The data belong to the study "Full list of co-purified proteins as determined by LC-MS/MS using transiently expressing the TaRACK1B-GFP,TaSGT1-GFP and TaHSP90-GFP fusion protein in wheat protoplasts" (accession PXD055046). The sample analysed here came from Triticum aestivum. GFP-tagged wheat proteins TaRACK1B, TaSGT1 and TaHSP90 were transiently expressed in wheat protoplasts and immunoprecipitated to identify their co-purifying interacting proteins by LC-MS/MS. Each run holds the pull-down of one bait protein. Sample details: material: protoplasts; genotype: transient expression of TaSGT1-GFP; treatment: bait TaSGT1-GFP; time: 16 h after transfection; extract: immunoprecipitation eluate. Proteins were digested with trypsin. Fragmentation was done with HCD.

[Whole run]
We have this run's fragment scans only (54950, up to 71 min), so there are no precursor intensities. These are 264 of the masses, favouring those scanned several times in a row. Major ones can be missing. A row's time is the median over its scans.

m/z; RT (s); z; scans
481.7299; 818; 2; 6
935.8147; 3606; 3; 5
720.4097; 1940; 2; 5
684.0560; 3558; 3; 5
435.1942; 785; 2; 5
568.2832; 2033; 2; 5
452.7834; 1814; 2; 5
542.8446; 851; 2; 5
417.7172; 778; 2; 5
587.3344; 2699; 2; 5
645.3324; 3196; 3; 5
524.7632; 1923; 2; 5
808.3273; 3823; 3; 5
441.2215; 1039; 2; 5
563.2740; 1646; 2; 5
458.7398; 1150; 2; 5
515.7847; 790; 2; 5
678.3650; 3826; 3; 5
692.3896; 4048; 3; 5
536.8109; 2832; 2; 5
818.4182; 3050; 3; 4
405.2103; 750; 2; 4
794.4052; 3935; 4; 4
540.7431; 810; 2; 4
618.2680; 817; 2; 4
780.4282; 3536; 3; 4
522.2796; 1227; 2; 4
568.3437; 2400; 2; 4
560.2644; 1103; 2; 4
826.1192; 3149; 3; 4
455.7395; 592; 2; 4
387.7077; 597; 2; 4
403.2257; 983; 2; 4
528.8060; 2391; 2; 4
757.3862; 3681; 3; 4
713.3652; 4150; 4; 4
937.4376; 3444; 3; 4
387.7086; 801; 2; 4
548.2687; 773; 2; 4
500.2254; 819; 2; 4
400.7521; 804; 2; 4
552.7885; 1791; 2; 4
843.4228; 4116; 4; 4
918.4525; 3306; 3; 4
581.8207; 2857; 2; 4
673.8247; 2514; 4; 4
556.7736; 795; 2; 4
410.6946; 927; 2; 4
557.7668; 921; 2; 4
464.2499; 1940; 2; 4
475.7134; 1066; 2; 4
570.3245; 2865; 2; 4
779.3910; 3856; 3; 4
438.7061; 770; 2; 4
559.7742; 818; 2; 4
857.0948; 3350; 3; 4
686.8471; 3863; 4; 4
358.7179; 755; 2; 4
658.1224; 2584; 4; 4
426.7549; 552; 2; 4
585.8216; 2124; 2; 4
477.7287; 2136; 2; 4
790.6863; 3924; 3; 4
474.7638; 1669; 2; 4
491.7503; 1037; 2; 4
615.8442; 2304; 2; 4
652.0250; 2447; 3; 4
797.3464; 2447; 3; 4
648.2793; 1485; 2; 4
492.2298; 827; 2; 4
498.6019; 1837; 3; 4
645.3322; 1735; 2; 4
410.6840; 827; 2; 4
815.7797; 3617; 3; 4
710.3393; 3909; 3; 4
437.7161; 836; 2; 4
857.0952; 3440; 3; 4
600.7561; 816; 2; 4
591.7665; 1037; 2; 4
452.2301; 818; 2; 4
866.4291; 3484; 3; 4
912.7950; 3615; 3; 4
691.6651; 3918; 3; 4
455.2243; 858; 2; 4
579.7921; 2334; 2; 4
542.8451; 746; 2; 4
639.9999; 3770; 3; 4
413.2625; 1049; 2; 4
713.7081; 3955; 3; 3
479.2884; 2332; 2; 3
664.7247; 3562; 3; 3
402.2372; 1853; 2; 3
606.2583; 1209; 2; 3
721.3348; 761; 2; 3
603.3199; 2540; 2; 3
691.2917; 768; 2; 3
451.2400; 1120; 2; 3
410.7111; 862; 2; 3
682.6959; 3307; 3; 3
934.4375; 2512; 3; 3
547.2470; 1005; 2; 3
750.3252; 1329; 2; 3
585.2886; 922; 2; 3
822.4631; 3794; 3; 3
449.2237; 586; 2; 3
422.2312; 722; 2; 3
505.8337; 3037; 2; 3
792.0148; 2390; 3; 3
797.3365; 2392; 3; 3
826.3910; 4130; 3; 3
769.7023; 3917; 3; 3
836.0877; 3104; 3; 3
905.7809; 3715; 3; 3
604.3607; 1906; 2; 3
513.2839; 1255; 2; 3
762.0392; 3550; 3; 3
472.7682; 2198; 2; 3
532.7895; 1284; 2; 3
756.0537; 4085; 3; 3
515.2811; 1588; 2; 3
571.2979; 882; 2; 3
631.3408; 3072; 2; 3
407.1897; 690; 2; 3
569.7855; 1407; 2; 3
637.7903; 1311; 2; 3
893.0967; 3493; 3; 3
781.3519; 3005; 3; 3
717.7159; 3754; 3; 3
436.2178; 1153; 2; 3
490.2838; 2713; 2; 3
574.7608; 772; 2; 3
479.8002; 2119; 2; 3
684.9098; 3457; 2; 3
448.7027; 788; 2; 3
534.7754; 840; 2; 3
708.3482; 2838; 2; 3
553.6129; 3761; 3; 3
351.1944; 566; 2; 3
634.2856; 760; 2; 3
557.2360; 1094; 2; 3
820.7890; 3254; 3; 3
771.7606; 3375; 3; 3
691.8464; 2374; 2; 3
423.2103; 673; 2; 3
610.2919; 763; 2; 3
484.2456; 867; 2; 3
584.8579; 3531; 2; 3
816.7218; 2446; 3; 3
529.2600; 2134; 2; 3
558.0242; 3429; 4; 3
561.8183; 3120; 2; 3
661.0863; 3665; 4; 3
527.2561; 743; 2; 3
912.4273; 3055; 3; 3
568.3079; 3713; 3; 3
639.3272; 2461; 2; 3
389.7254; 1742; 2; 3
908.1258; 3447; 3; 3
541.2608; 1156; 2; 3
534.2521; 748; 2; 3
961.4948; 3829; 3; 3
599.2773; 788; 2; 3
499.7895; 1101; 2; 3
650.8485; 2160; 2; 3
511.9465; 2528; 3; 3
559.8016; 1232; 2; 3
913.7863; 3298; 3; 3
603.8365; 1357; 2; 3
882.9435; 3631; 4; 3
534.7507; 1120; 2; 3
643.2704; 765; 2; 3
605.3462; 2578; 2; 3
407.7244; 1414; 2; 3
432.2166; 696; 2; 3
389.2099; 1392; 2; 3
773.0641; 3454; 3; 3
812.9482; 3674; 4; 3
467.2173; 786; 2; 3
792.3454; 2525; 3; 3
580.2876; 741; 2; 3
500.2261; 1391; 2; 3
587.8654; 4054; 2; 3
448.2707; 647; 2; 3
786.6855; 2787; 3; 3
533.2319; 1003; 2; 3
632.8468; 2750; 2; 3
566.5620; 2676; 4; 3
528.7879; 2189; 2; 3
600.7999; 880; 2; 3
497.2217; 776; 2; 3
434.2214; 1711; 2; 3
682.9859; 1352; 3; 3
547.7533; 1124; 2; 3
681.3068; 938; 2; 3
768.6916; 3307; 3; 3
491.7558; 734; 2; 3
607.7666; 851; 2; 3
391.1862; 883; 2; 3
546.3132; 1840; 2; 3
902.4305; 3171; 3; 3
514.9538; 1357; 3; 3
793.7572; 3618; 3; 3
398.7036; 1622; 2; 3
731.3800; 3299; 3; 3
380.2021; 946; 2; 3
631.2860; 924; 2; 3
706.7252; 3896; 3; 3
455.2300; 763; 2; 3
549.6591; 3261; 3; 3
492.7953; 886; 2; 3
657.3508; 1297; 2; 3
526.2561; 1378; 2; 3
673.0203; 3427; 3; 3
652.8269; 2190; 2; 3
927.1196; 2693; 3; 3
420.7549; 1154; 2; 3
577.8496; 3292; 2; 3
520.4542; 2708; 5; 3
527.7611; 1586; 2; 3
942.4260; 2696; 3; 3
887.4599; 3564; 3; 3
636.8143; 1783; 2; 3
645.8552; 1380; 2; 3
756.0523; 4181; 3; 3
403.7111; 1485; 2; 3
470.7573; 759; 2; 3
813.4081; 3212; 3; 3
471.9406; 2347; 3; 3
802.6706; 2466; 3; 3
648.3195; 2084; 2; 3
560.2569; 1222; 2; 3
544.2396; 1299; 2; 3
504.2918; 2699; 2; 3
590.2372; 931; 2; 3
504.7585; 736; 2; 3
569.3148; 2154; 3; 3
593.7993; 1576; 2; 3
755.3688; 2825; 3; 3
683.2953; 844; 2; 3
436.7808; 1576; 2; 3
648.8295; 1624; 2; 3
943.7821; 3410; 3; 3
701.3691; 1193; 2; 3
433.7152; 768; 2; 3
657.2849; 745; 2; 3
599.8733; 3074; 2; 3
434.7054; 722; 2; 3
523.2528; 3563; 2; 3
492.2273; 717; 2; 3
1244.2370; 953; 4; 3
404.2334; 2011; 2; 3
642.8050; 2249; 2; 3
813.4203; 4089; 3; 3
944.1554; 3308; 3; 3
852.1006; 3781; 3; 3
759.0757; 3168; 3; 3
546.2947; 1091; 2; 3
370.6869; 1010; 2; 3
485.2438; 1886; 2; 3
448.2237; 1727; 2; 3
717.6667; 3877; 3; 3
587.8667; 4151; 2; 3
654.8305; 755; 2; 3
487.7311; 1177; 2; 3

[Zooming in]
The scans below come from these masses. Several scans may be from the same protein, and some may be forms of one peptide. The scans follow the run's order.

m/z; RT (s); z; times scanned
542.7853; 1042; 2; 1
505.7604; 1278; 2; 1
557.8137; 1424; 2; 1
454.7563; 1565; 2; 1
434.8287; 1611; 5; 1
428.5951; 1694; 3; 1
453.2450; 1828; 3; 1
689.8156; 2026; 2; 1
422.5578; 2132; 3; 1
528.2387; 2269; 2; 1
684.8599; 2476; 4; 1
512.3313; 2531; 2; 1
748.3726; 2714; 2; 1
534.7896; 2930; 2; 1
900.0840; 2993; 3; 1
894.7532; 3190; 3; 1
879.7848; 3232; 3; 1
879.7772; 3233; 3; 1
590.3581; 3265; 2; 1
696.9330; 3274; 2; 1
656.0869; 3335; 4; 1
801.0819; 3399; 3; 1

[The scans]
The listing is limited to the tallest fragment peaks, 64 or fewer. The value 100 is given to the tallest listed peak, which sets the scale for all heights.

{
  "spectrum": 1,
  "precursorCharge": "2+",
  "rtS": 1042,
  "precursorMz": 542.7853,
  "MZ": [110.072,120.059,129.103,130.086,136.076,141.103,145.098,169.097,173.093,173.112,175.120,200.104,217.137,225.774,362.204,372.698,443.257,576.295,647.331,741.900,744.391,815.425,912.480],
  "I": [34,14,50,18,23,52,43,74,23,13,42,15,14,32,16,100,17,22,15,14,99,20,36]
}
Ranking:
#1 TAPAPAVDGSAK (confident, 99%)
Assignments:
* 129.10 = y1-H2O
* 130.09 = y1-NH3
* 141.10 = internal-AP-CO
* 145.10 = a2
* 169.10 = internal-AP
* 173.09 = b2
* 362.20 = y4
* 372.70 = y8 2+
* 576.30 = y6
* 647.33 = y7
* 744.39 = y8
* 815.43 = y9
* 912.48 = y10

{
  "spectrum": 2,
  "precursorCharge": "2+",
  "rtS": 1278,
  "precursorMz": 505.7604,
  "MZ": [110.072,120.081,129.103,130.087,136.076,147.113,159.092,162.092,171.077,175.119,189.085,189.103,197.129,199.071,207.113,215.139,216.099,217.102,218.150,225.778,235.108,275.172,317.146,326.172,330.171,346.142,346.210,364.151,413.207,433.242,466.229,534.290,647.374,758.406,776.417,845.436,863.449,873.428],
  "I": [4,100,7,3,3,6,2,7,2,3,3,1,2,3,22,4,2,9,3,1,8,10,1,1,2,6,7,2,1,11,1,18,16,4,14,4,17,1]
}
Ranking:
#1 FSELTSAGAK (confident, 99%)
Assignments:
* 120.08 = imm(F)
* 129.10 = y1-H2O
* 130.09 = y1-NH3
* 147.11 = y1
* 197.13 = internal-LT-H2O
* 207.11 = a2
* 215.14 = internal-LT
* 216.10 = internal-SAG
* 218.15 = y2
* 235.11 = b2
* 275.17 = y3
* 317.15 = internal-TSAG
* 346.14 = b3-H2O
* 346.21 = y4
* 364.15 = b3
* 433.24 = y5
* 534.29 = y6
* 647.37 = y7
* 758.41 = y8-H2O
* 776.42 = y8
* 845.44 = y9-H2O
* 863.45 = y9

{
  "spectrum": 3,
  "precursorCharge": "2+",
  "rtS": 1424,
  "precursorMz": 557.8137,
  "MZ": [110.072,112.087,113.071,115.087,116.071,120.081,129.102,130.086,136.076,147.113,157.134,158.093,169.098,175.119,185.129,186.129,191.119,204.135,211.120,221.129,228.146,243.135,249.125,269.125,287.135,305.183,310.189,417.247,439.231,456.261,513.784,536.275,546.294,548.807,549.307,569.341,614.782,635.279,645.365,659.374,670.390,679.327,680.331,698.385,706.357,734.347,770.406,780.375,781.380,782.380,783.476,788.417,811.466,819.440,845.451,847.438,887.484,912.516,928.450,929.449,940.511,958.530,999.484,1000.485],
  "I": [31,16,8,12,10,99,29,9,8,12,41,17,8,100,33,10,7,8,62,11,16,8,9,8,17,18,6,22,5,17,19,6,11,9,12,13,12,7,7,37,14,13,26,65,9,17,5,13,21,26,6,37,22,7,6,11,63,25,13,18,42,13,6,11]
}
Ranking:
#1 ARVELEIER (fairly confident, 90%)
Assignments:
* 112.09 = imm(R-NH3)
* 158.09 = y1-NH3
* 175.12 = y1
* 211.12 = b2-NH3
* 228.15 = b2
* 243.14 = internal-EL
* 287.14 = y2-NH3
* 310.19 = b3-NH3
* 417.25 = y3
* 439.23 = b4-NH3
* 456.26 = b4
* 513.78 = y8-NH3 2+
* 546.29 = y4
* 548.81 = prec-H2O 2+
* 549.31 = prec-NH3 2+
* 569.34 = b5
* 659.37 = y5
* 670.39 = a6
* 698.39 = b6
* 770.41 = y6-H2O
* 783.48 = a7
* 788.42 = y6
* 811.47 = b7
* 887.48 = y7
* 912.52 = a8
* 940.51 = b8

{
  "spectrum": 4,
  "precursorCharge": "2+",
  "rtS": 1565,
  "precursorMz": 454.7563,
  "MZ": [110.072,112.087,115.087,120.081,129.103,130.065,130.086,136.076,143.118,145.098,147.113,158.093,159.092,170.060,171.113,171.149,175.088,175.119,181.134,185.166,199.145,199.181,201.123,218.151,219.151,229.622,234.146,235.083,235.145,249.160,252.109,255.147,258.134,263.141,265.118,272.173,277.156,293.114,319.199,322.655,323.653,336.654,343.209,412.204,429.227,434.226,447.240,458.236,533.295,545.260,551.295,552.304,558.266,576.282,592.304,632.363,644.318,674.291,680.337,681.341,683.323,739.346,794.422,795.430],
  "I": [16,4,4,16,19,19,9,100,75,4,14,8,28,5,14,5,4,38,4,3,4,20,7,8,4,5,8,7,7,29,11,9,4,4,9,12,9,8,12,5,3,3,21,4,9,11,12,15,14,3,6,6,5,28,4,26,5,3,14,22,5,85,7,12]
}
Ranking:
#1 LYVVDTAK (confident, 99%)
Assignments:
* 129.10 = y1-H2O
* 130.09 = y1-NH3
* 136.08 = imm(Y)
* 147.11 = y1
* 201.12 = y2-NH3
* 218.15 = y2
* 249.16 = a2
* 277.16 = b2
* 319.20 = y3
* 434.23 = y4
* 533.30 = y5
* 632.36 = y6
* 795.43 = y7

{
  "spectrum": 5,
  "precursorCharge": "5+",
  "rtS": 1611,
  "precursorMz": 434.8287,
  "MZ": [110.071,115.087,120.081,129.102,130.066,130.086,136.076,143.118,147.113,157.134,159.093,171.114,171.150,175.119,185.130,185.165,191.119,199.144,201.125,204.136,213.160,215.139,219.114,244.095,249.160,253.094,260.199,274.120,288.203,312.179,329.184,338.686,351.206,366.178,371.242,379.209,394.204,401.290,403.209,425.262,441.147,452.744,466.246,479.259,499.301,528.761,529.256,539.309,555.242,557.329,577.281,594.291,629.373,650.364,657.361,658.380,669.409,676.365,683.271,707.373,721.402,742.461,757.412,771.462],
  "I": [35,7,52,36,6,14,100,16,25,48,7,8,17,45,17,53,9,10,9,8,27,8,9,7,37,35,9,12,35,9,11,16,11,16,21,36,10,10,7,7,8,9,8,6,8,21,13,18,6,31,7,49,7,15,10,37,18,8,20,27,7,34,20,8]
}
Ranking:
#1 DHLYLEREPLVEHNIHR (confident, 99%)
Assignments:
* 110.07 = imm(H)
* 136.08 = imm(Y)
* 175.12 = y1
* 253.09 = b2
* 312.18 = y2
* 338.69 = y5 2+
* 366.18 = b3
* 394.20 = y6-H2O 2+
* 403.21 = y6 2+
* 425.26 = y3
* 452.74 = y7 2+
* 479.26 = internal-LVEH
* 528.76 = b8 2+
* 539.31 = y4
* 577.28 = b9 2+
* 676.37 = y5

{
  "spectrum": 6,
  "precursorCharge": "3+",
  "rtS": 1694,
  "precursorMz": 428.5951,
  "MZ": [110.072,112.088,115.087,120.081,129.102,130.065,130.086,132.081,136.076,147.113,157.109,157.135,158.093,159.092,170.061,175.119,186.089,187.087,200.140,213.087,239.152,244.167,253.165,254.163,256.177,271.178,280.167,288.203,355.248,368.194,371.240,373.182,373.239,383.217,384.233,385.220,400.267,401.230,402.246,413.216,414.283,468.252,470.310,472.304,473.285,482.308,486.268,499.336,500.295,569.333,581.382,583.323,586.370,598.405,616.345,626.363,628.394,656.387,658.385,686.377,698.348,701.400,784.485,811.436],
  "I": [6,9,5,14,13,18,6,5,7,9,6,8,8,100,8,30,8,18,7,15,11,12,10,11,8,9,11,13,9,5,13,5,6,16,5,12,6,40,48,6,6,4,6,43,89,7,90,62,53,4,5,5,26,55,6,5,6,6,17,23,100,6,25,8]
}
Ranking:
#1 RPFVWVVRPK (confident, 99%)
Assignments:
* 112.09 = imm(R-NH3)
* 120.08 = imm(F)
* 129.10 = y1-H2O
* 130.09 = y1-NH3
* 147.11 = y1
* 159.09 = imm(W)
* 244.17 = y2
* 254.16 = b2
* 355.25 = internal-VVR
* 373.24 = a3
* 383.22 = b3-H2O
* 384.23 = y6-NH3 2+
* 400.27 = y3
* 401.23 = b3
* 472.30 = a4
* 482.31 = y4-NH3
* 499.34 = y4
* 500.30 = b4
* 569.33 = b9 2+
* 581.38 = y5-NH3
* 598.41 = y5
* 658.39 = a5
* 686.38 = b5
* 784.49 = y6

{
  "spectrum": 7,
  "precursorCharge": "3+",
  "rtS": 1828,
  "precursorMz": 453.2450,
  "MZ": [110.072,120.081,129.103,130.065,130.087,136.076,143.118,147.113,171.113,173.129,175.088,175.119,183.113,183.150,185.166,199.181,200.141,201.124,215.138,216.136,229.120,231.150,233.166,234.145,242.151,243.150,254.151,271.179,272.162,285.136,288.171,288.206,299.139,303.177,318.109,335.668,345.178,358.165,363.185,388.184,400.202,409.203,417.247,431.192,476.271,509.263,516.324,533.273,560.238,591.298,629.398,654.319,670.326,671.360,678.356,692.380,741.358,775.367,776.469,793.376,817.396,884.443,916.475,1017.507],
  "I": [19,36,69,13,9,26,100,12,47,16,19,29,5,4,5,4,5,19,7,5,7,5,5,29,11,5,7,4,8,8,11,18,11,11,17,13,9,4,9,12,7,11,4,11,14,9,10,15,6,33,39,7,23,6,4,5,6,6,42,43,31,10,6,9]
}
Ranking:
#1 GLAVTVFHTEQR (confident, 99%)
Assignments:
* 110.07 = imm(H)
* 120.08 = imm(F)
* 143.12 = a2
* 171.11 = b2
* 175.12 = y1
* 242.15 = b3
* 254.15 = internal-AVT-H2O
* 272.16 = internal-AVT
* 303.18 = y2
* 335.67 = y5 2+
* 400.20 = y6-H2O 2+
* 409.20 = y6 2+
* 509.26 = y8 2+
* 533.27 = y4
* 670.33 = y5
* 817.40 = y6
* 916.48 = y7
* 1017.51 = y8

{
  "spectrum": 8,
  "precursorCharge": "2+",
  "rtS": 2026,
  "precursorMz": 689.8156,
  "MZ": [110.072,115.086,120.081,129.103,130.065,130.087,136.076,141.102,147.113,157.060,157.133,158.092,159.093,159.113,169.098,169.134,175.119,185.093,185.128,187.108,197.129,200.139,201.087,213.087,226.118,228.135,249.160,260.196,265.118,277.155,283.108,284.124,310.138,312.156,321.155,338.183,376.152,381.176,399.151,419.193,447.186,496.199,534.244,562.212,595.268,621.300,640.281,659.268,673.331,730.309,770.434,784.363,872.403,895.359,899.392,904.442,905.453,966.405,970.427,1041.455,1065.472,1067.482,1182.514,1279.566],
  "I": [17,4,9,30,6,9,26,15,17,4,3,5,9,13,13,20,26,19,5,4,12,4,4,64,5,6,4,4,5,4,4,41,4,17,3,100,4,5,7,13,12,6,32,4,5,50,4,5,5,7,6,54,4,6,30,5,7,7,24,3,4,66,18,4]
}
Ranking:
#1 VPDPADYPADYR (confident, 99%)
Assignments:
* 136.08 = imm(Y)
* 141.10 = internal-PA-CO
* 158.09 = y1-NH3
* 169.10 = internal-PA
* 169.13 = a2
* 175.12 = y1
* 185.09 = internal-PD-CO
* 197.13 = b2
* 213.09 = internal-PD
* 284.12 = internal-DPA
* 310.14 = internal-PDP
* 312.16 = b3
* 321.16 = y2-NH3
* 338.18 = y2
* 376.15 = internal-DYP
* 381.18 = internal-PDPA
* 399.15 = internal-DPAD
* 447.19 = internal-PADY
* 534.24 = y9 2+
* 595.27 = b6
* 621.30 = y5
* 640.28 = y11 2+
* 659.27 = internal-PDPADY
* 784.36 = y6
* 899.39 = y7
* 970.43 = y8
* 1041.46 = b10
* 1067.48 = y9
* 1182.51 = y10
* 1279.57 = y11

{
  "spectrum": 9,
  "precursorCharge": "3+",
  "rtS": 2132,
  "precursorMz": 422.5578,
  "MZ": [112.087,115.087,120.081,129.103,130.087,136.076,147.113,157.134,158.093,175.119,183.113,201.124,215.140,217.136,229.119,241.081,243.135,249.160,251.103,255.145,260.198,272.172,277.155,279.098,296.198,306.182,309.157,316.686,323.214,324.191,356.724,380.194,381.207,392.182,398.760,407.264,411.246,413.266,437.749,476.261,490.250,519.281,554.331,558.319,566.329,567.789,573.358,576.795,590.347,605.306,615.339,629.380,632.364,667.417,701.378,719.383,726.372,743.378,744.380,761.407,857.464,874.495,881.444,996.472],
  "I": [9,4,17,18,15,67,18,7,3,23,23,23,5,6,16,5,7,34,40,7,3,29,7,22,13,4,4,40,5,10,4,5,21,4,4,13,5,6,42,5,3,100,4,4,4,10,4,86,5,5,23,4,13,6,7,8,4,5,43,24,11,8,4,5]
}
Ranking:
#1 LDYIEGFRPR (confident, 99%)
Assignments:
* 112.09 = imm(R-NH3)
* 120.08 = imm(F)
* 136.08 = imm(Y)
* 158.09 = y1-NH3
* 175.12 = y1
* 201.12 = a2
* 215.14 = internal-IE-CO
* 229.12 = b2
* 243.14 = internal-IE
* 249.16 = internal-YI-CO
* 251.10 = internal-DY-CO
* 255.15 = y2-NH3
* 272.17 = y2
* 277.16 = internal-YI
* 279.10 = internal-DY
* 316.69 = y5 2+
* 381.21 = y6 2+
* 392.18 = b3
* 411.25 = y3-NH3
* 437.75 = y7 2+
* 519.28 = y8 2+
* 558.32 = y4-NH3
* 567.79 = y9-H2O 2+
* 576.80 = y9 2+
* 615.34 = y5-NH3
* 632.36 = y5
* 744.38 = y6-NH3
* 761.41 = y6
* 857.46 = y7-NH3
* 874.50 = y7

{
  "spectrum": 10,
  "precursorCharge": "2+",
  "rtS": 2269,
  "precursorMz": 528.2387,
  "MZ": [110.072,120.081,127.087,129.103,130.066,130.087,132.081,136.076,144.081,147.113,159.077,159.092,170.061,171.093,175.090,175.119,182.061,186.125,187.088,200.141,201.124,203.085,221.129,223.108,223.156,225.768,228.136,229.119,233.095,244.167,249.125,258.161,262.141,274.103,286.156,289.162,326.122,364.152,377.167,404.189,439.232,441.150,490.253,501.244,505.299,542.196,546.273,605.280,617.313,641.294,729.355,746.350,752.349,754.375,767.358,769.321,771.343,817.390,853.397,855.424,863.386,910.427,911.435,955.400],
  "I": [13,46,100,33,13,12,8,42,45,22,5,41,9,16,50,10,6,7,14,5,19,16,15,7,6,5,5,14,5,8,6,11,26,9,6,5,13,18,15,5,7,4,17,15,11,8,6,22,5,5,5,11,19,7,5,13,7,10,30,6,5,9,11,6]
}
Ranking:
#1 AMTFDLDDK (confident, 99%)
Assignments:
* 120.08 = imm(F)
* 129.10 = y1-H2O
* 130.09 = y1-NH3
* 147.11 = y1
* 175.09 = a2
* 203.09 = b2
* 262.14 = y2
* 364.15 = internal-TFD
* 377.17 = y3
* 490.25 = y4
* 605.28 = y5
* 752.35 = y6
* 853.40 = y7

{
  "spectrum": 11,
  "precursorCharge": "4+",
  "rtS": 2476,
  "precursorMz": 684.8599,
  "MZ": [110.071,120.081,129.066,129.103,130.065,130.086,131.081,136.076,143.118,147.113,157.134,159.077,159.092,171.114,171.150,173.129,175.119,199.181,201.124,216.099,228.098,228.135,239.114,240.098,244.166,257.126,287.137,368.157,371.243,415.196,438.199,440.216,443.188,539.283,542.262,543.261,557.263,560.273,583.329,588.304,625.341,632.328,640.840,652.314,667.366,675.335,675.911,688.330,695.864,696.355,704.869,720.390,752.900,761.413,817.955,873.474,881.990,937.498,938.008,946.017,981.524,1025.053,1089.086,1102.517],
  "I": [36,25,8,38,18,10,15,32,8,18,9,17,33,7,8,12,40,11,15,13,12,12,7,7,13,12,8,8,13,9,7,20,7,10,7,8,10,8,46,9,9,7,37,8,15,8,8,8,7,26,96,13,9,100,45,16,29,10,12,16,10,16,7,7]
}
Ranking:
#1 GTSSQVQSAQQLIQDSLATHREPVR (fairly confident, 90%)
Assignments:
* 110.07 = imm(H)
* 131.08 = a2
* 159.08 = b2
* 173.13 = internal-SL-CO
* 175.12 = y1
* 201.12 = internal-SL
* 216.10 = internal-SQ
* 228.10 = b3-H2O
* 228.14 = internal-QV
* 239.11 = internal-TH
* 257.13 = internal-QQ
* 287.14 = internal-QSA
* 371.24 = y3
* 415.20 = internal-QSAQ
* 443.19 = b5-H2O
* 542.26 = b6-H2O
* 560.27 = b6
* 583.33 = y10 2+
* 632.33 = y11-NH3 2+
* 640.84 = y11 2+
* 688.33 = b7
* 695.86 = y12-H2O 2+
* 696.36 = y12-NH3 2+
* 704.87 = y12 2+
* 752.90 = y13-NH3 2+
* 761.41 = y13 2+
* 817.96 = y14 2+
* 873.47 = y15-NH3 2+
* 881.99 = y15 2+
* 937.50 = y16-NH3 2+
* 938.01 = y16-NH3 2+ isotope
* 946.02 = y16 2+
* 981.52 = y17 2+
* 1025.05 = y18 2+
* 1089.09 = y19 2+
* 1102.52 = b11

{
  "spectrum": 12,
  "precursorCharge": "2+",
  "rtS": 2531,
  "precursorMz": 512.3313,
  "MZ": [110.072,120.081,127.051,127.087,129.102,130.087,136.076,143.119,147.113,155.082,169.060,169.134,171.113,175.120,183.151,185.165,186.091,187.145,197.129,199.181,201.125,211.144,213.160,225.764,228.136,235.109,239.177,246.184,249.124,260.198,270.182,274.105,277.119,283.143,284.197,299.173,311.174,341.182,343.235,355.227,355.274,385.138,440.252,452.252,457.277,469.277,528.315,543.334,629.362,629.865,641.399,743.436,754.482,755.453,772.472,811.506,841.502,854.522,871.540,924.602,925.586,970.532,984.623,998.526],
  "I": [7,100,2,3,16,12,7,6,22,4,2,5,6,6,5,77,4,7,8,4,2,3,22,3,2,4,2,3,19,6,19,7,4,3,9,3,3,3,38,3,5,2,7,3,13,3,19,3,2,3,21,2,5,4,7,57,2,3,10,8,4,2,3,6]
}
Ranking:
#1 VLGLIANPVK (confident, 99%)
Assignments:
* 129.10 = y1-H2O
* 130.09 = y1-NH3
* 143.12 = internal-LG-CO
* 147.11 = y1
* 169.13 = internal-PV-CO
* 171.11 = internal-LG
* 185.17 = a2
* 197.13 = internal-PV
* 213.16 = b2
* 246.18 = y2
* 270.18 = b3
* 283.14 = internal-ANP
* 284.20 = internal-LGL
* 299.17 = internal-IAN
* 311.17 = internal-NPV
* 343.24 = y3
* 440.25 = y4-NH3
* 457.28 = y4
* 528.32 = y5
* 641.40 = y6
* 754.48 = y7
* 811.51 = y8

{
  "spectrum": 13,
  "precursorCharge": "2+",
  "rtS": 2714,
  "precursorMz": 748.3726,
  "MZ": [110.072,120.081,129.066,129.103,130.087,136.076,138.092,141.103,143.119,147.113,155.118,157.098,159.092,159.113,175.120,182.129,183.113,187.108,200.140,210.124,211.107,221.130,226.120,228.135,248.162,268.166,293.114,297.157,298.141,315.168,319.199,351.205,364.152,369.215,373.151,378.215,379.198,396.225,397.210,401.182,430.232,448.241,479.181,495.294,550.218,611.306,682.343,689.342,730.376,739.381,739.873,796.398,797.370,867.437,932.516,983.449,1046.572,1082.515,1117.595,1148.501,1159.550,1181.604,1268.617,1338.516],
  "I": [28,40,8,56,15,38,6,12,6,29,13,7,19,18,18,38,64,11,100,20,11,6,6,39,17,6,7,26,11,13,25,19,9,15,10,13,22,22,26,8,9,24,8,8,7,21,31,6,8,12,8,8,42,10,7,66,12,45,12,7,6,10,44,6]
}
Ranking:
#1 QVSVVWDAYEATK (confident, 99%)
Assignments:
* 129.10 = y1-H2O
* 130.09 = y1-NH3
* 136.08 = imm(Y)
* 147.11 = y1
* 159.09 = imm(W)
* 159.11 = internal-VS-CO
* 187.11 = internal-VS
* 200.14 = a2
* 210.12 = b2-H2O
* 211.11 = b2-NH3
* 228.14 = b2
* 248.16 = y2
* 293.11 = internal-YE
* 297.16 = b3-H2O
* 298.14 = b3-NH3
* 315.17 = b3
* 319.20 = y3
* 364.15 = internal-AYE
* 373.15 = internal-WDA
* 396.23 = b4-H2O
* 397.21 = b4-NH3
* 401.18 = internal-VWD
* 430.23 = y4-H2O
* 448.24 = y4
* 479.18 = internal-DAYE
* 495.29 = b5-H2O
* 611.31 = y5
* 682.34 = y6
* 796.40 = b7-H2O
* 797.37 = y7
* 867.44 = b8-H2O
* 983.45 = y8
* 1082.52 = y9
* 1159.55 = b10-H2O
* 1268.62 = y11

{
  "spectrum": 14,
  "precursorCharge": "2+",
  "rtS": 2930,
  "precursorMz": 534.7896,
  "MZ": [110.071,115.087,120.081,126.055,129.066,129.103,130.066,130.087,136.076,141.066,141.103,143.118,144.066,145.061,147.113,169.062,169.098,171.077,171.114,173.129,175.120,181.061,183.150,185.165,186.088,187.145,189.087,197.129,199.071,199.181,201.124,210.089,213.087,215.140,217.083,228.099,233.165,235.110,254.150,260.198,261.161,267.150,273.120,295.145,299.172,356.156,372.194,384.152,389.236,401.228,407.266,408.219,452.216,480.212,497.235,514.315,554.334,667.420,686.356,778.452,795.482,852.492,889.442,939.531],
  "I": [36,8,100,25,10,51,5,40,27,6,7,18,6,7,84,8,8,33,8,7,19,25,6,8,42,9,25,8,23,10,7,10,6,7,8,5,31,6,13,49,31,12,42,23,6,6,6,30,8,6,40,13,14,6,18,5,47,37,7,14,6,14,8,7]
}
Ranking:
#1 ESGQLFFLK (confident, 99%)
Assignments:
* 120.08 = imm(F)
* 129.10 = y1-H2O
* 130.09 = y1-NH3
* 145.06 = internal-SG
* 147.11 = y1
* 186.09 = internal-GQ
* 189.09 = a2
* 199.07 = b2-H2O
* 217.08 = b2
* 233.17 = internal-LF-CO
* 260.20 = y2
* 261.16 = internal-LF
* 267.15 = internal-FF-CO
* 273.12 = internal-SGQ
* 295.15 = internal-FF
* 299.17 = internal-GQL
* 384.15 = b4-H2O
* 407.27 = y3
* 497.24 = b5-H2O
* 554.33 = y4
* 667.42 = y5
* 778.45 = y6-NH3
* 795.48 = y6
* 852.49 = y7
* 939.53 = y8

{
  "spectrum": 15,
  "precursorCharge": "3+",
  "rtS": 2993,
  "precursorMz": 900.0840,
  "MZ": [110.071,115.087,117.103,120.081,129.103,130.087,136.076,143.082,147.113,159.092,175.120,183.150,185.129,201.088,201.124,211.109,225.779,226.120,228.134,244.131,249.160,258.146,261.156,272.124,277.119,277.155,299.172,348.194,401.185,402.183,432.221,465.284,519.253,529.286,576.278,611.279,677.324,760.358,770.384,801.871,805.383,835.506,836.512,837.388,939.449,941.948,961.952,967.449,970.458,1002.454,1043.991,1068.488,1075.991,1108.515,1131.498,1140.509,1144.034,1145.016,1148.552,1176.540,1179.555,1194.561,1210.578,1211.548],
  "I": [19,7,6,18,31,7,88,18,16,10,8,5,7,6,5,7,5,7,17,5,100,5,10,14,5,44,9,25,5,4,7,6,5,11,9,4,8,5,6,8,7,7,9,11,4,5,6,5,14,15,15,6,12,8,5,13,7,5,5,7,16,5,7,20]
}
Ranking:
#1 YIAAEFGSWASFRPQYM[Oxidation]TGSGNNK (confident, 99%)
Assignments:
* 115.09 = internal-AA-CO
* 120.08 = imm(F)
* 129.10 = y1-H2O
* 130.09 = y1-NH3
* 136.08 = imm(Y)
* 143.08 = internal-AA
* 147.11 = y1
* 159.09 = imm(W)
* 185.13 = internal-IA
* 201.09 = internal-AE
* 226.12 = internal-PQ
* 244.13 = y2-NH3
* 249.16 = a2
* 261.16 = y2
* 272.12 = internal-AAE
* 277.12 = internal-EF
* 277.16 = b2
* 348.19 = b3
* 432.22 = y4
* 519.25 = y5
* 529.29 = internal-FRPQ
* 576.28 = y6
* 677.32 = y7
* 760.36 = y8-CH4SO
* 801.87 = y14 2+
* 837.39 = y15 2+
* 970.46 = y18-CH4SO 2+
* 1002.45 = y18 2+
* 1043.99 = y19-CH4SO 2+
* 1075.99 = y19 2+
* 1108.52 = y20-CH4SO 2+
* 1131.50 = y20-H2O 2+
* 1140.51 = y20 2+
* 1179.56 = y22-CH4SO 2+
* 1211.55 = y22 2+

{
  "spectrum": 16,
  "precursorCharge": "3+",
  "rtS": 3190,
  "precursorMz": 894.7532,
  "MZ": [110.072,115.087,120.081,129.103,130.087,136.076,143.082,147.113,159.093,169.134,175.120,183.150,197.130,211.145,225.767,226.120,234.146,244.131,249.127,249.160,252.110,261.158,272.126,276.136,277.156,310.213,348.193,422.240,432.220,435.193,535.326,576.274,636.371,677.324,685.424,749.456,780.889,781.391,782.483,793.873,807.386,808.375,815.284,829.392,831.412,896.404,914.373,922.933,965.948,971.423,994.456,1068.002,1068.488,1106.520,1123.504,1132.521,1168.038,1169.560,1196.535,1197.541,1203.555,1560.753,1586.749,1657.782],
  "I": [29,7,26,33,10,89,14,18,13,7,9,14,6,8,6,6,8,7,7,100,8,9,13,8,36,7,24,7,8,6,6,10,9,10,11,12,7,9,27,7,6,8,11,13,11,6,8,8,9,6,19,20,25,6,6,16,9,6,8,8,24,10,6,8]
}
Against scan 15, the neutral mass is about 15.99 Da lighter. The peaks in common include scan 15's b2, b3, y1, y2, y4, y6 and y7. Moved by the same mass, divided by the ion's charge: scan 15's y14 2+ to 793.87, y15 2+ to 829.39, y18 2+ to 994.46, y19 2+ to 1068.00, y20 2+ to 1132.52.
Ranking:
#1 YIAAEFGSWASFRPQYMTGSGNNK (confident, 99%)
Assignments:
* 115.09 = internal-AA-CO
* 120.08 = imm(F)
* 129.10 = y1-H2O
* 130.09 = y1-NH3
* 136.08 = imm(Y)
* 143.08 = internal-AA
* 147.11 = y1
* 159.09 = imm(W)
* 226.12 = internal-PQ
* 244.13 = y2-NH3
* 249.16 = a2
* 261.16 = y2
* 272.13 = internal-AAE
* 277.16 = b2
* 348.19 = b3
* 432.22 = y4
* 576.27 = y6
* 677.32 = y7
* 793.87 = y14 2+
* 808.38 = y8
* 829.39 = y15 2+
* 965.95 = y17 2+
* 971.42 = y9
* 994.46 = y18 2+
* 1068.00 = y19 2+
* 1123.50 = y20-H2O 2+
* 1132.52 = y20 2+
* 1168.04 = y21 2+
* 1196.54 = y11
* 1197.54 = y11 isotope
* 1203.56 = y22 2+
* 1586.75 = y14
* 1657.78 = y15

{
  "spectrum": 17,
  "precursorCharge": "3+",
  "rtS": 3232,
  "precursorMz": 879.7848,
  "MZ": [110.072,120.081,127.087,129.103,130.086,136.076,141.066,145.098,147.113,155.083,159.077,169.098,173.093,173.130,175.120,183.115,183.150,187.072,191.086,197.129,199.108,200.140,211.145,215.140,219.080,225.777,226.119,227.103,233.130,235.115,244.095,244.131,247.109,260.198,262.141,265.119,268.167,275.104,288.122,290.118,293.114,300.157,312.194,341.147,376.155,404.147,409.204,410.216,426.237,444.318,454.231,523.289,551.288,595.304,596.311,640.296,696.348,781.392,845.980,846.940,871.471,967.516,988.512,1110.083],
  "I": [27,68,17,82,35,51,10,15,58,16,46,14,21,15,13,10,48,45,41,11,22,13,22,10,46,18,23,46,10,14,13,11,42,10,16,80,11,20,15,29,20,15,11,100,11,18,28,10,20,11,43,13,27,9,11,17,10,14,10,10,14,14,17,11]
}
Ranking:
#1 M[Oxidation]AAEDGINELGSSHTHLSDLVALIK (fairly confident, 90%)
Assignments:
* 110.07 = imm(H)
* 129.10 = y1-H2O
* 130.09 = y1-NH3
* 147.11 = y1
* 155.08 = b2-CH4SO
* 191.09 = a2
* 219.08 = b2
* 226.12 = b3-CH4SO
* 260.20 = y2
* 290.12 = b3
* 444.32 = y4
* 640.30 = b7-CH4SO
* 845.98 = y16 2+
* 967.52 = y18 2+
* 1110.08 = y21 2+

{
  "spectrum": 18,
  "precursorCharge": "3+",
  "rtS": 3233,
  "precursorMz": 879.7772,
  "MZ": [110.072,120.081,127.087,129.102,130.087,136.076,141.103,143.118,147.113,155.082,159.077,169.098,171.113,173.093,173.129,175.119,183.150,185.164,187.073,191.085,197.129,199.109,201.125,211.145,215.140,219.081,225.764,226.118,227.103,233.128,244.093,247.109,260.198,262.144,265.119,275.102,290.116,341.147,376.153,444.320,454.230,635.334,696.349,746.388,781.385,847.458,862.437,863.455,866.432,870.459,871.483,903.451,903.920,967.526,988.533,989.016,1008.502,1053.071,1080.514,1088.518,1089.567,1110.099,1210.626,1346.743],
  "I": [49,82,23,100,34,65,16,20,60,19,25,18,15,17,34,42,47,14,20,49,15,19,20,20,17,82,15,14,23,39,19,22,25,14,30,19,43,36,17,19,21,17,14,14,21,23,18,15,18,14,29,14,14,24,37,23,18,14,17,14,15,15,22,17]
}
The same precursor as scan 17 and at about the same time. Recurring here: scan 17's b2, b3, y1, y2, y4, y18 2+ and y21 2+.
Ranking:
#1 M[Oxidation]AAEDGINELGSSHTHLSDLVALIK (fairly confident, 90%)
Assignments:
* 110.07 = imm(H)
* 129.10 = y1-H2O
* 130.09 = y1-NH3
* 147.11 = y1
* 155.08 = b2-CH4SO
* 191.09 = a2
* 219.08 = b2
* 226.12 = b3-CH4SO
* 260.20 = y2
* 290.12 = b3
* 444.32 = y4
* 967.53 = y18 2+
* 1110.10 = y21 2+

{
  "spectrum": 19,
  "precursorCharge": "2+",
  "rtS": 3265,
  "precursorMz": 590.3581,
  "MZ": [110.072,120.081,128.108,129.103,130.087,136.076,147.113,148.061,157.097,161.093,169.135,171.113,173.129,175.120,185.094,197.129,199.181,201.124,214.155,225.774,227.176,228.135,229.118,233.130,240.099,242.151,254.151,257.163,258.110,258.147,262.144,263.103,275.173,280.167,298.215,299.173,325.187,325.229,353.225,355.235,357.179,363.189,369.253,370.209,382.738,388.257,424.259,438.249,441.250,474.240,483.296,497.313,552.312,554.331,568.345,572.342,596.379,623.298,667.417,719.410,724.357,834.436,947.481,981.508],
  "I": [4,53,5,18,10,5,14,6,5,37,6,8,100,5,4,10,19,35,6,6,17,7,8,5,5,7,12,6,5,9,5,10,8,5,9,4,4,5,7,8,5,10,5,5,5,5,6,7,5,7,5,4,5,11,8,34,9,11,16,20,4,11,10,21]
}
Ranking:
#1 ILAAVGAAPVGVAA (fairly confident, 90%)
Assignments:
* 161.09 = y2
* 199.18 = a2
* 227.18 = b2
* 242.15 = y3-H2O
* 298.22 = b3
* 299.17 = y4-H2O
* 369.25 = b4
* 596.38 = b7
* 667.42 = b8
Apparently also in the isolation window: SIFDFPSIQK (2+), giving y1 147.11, b2 201.12, y2 275.17, y3 388.26, y5 572.34, y6 719.41, y7 834.44, y8 981.51

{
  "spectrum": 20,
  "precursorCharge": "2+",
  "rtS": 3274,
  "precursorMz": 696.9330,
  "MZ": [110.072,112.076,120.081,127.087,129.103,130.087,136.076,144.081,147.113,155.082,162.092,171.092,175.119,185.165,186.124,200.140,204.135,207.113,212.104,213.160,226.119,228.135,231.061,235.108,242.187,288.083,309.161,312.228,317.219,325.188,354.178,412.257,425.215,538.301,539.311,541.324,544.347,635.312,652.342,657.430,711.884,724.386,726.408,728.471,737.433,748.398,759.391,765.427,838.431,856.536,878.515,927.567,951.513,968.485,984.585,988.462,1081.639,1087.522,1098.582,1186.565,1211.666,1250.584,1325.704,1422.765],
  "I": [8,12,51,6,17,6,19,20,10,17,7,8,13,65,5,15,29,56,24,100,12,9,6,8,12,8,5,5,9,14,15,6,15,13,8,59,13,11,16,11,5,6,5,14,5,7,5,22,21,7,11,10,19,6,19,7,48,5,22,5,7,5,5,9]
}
Ranking:
#1 LVVPGAQAINLIGK (confident, 99%)
Assignments:
* 129.10 = y1-H2O
* 130.09 = y1-NH3
* 147.11 = y1
* 185.17 = a2
* 186.12 = y2-H2O
* 204.14 = y2
* 213.16 = b2
* 226.12 = internal-PGA
* 312.23 = b3
* 317.22 = y3
* 325.19 = internal-VPGA
* 354.18 = internal-PGAQ
* 412.26 = internal-AINL
* 425.22 = internal-PGAQA
* 538.30 = internal-PGAQAI
* 541.32 = y11 2+
* 544.35 = y5
* 657.43 = y6
* 728.47 = y7
* 927.57 = y9
* 984.59 = y10
* 1081.64 = y11

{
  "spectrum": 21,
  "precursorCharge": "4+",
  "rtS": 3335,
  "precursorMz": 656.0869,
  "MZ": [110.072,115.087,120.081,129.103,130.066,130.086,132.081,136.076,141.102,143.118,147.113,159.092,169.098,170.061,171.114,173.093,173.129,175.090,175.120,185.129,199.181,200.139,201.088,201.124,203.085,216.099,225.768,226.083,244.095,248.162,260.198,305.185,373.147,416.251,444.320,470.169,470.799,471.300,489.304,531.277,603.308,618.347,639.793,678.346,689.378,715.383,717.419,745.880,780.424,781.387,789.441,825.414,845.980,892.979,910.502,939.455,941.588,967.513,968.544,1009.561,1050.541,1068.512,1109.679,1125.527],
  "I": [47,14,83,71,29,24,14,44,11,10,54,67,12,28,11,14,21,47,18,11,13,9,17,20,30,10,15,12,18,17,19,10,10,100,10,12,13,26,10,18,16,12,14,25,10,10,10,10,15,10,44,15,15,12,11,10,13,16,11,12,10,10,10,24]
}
Relative to scan 18, this peptide measures about 15.99 Da lighter. The peaks in common include that scan's y1, y2, y4 and y18 2+. Moved by the same mass: scan 18's b2 to 203.09.
Ranking:
#1 MAAEDGINELGSSHTHLSDLVALIK (fairly confident, 90%)
Assignments:
* 110.07 = imm(H)
* 129.10 = y1-H2O
* 130.09 = y1-NH3
* 147.11 = y1
* 175.09 = a2
* 203.09 = b2
* 260.20 = y2
* 444.32 = y4
* 717.42 = y13 2+
* 780.42 = y15-H2O 2+
* 789.44 = y15 2+
* 845.98 = y16 2+
* 910.50 = y17 2+
* 967.51 = y18 2+

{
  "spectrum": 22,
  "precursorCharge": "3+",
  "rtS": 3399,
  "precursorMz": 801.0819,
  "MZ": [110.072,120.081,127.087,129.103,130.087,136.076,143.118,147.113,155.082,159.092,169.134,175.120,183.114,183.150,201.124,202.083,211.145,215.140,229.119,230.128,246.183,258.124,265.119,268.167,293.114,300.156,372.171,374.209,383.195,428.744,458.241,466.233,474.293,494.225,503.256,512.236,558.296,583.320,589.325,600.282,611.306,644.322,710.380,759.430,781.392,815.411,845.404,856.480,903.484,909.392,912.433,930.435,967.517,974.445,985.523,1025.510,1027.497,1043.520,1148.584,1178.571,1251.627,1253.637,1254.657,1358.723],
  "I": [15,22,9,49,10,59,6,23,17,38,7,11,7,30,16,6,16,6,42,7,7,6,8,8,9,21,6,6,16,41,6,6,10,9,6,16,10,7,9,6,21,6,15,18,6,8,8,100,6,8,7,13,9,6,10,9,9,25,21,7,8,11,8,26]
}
Ranking:
#1 IDAWNSDKLPIYEPGLDEVVK (confident, 99%)
Assignments:
* 127.09 = internal-PG-CO
* 129.10 = y1-H2O
* 130.09 = y1-NH3
* 136.08 = imm(Y)
* 147.11 = y1
* 155.08 = internal-PG
* 159.09 = imm(W)
* 183.15 = internal-LP-CO
* 201.12 = a2
* 202.08 = internal-NS
* 211.15 = internal-LP
* 229.12 = b2
* 230.13 = internal-AW-CO
* 246.18 = y2
* 258.12 = internal-AW
* 265.12 = internal-YE-CO
* 268.17 = internal-PGL
* 293.11 = internal-YE
* 300.16 = b3
* 374.21 = internal-PIY
* 383.20 = internal-PGLD
* 428.74 = y8 2+
* 474.29 = y4
* 512.24 = internal-PGLDE
* 589.33 = y5
* 600.28 = b5
* 611.31 = internal-PGLDEV
* 759.43 = y7
* 856.48 = y8
* 930.44 = b8
* 967.52 = y9-H2O
* 985.52 = y9
* 1025.51 = b9-H2O
* 1043.52 = b9
* 1148.58 = y10
* 1358.72 = y12

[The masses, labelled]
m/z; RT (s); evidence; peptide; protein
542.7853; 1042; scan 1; TAPAPAVDGSAK; HMG-Y-related protein A (A0A3B6KMS8)
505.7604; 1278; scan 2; FSELTSAGAK; NAD-dependent epimerase/dehydratase domain-containing protein (A0A9R1IFC3)
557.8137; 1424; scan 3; ARVELEIER; -
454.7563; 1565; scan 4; LYVVDTAK; Methanethiol oxidase (A0A9R1FPZ8)
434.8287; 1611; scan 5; DHLYLEREPLVEHNIHR; K Homology domain-containing protein (A0A3B5ZUK8)
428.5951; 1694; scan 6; RPFVWVVRPK; TaGTa
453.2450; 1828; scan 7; GLAVTVFHTEQR; TaGTa
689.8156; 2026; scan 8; VPDPADYPADYR; TaGTa
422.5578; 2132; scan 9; LDYIEGFRPR; shikimate dehydrogenase (NADP(+)) (A0A9R1FJJ3)
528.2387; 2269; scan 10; AMTFDLDDK; NAD-dependent epimerase/dehydratase domain-containing protein (A0A9R1IFC3)
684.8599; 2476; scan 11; GTSSQVQSAQQLIQDSLATHREPVR; K Homology domain-containing protein (A0A3B5ZUK8)
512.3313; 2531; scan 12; VLGLIANPVK; shikimate dehydrogenase (NADP(+)) (A0A9R1FJJ3)
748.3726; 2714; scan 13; QVSVVWDAYEATK; UDP-glucose 6-dehydrogenase (A0A3B6ILH5)
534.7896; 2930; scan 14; ESGQLFFLK; HMG-Y-related protein A (A0A3B6KMS8)
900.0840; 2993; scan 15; YIAAEFGSWASFRPQYM[Oxidation]TGSGNNK; NAD-dependent epimerase/dehydratase domain-containing protein (A0A9R1IFC3)
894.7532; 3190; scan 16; YIAAEFGSWASFRPQYMTGSGNNK; NAD-dependent epimerase/dehydratase domain-containing protein (A0A9R1IFC3)
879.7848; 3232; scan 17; M[Oxidation]AAEDGINELGSSHTHLSDLVALIK; TaGTa
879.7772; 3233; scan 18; M[Oxidation]AAEDGINELGSSHTHLSDLVALIK; TaGTa
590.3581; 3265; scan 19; ILAAVGAAPVGVAA; NAD-dependent epimerase/dehydratase domain-containing protein (A0A9R1IFC3)
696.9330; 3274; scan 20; LVVPGAQAINLIGK; K Homology domain-containing protein (A0A3B5ZUK8)
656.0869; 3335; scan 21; MAAEDGINELGSSHTHLSDLVALIK; TaGTa
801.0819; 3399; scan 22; IDAWNSDKLPIYEPGLDEVVK; UDP-glucose 6-dehydrogenase (A0A3B6ILH5)

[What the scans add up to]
- Scans 1 and 14: 2 peptides of HMG-Y-related protein A (LOC123105044, A0A3B6KMS8). These scans cover residues 65-73 and 145-156 of its 173 residues.
- Scans 2, 10, 15, 16 and 19: 4 peptides of NAD-dependent epimerase/dehydratase domain-containing protein (CFC21_086081, A0A9R1IFC3). These scans cover residues 120-129, 211-234 and 376-398 of its 398 residues.
- Scans 5, 11 and 20: 3 peptides of K Homology domain-containing protein (LOC123181657, A0A3B5ZUK8). These scans cover residues 148-161, 277-293 and 374-398 of its 450 residues.
- Scans 6, 7, 8, 17, 18 and 21: 4 peptides of Glycosyltransferase (TaGTa, A0A9R1M2J0). These scans cover residues 34-57, 298-307 and 430-454 of its 456 residues.
- Scans 9 and 12: 2 peptides of shikimate dehydrogenase (NADP(+)) (LOC123069867, A0A9R1FJJ3). These scans cover residues 35-44 and 233-242 of its 509 residues.
- Scans 13 and 22: 2 peptides of UDP-glucose 6-dehydrogenase (LOC123090881, A0A3B6ILH5). These scans cover residues 39-59 and 399-411 of its 480 residues.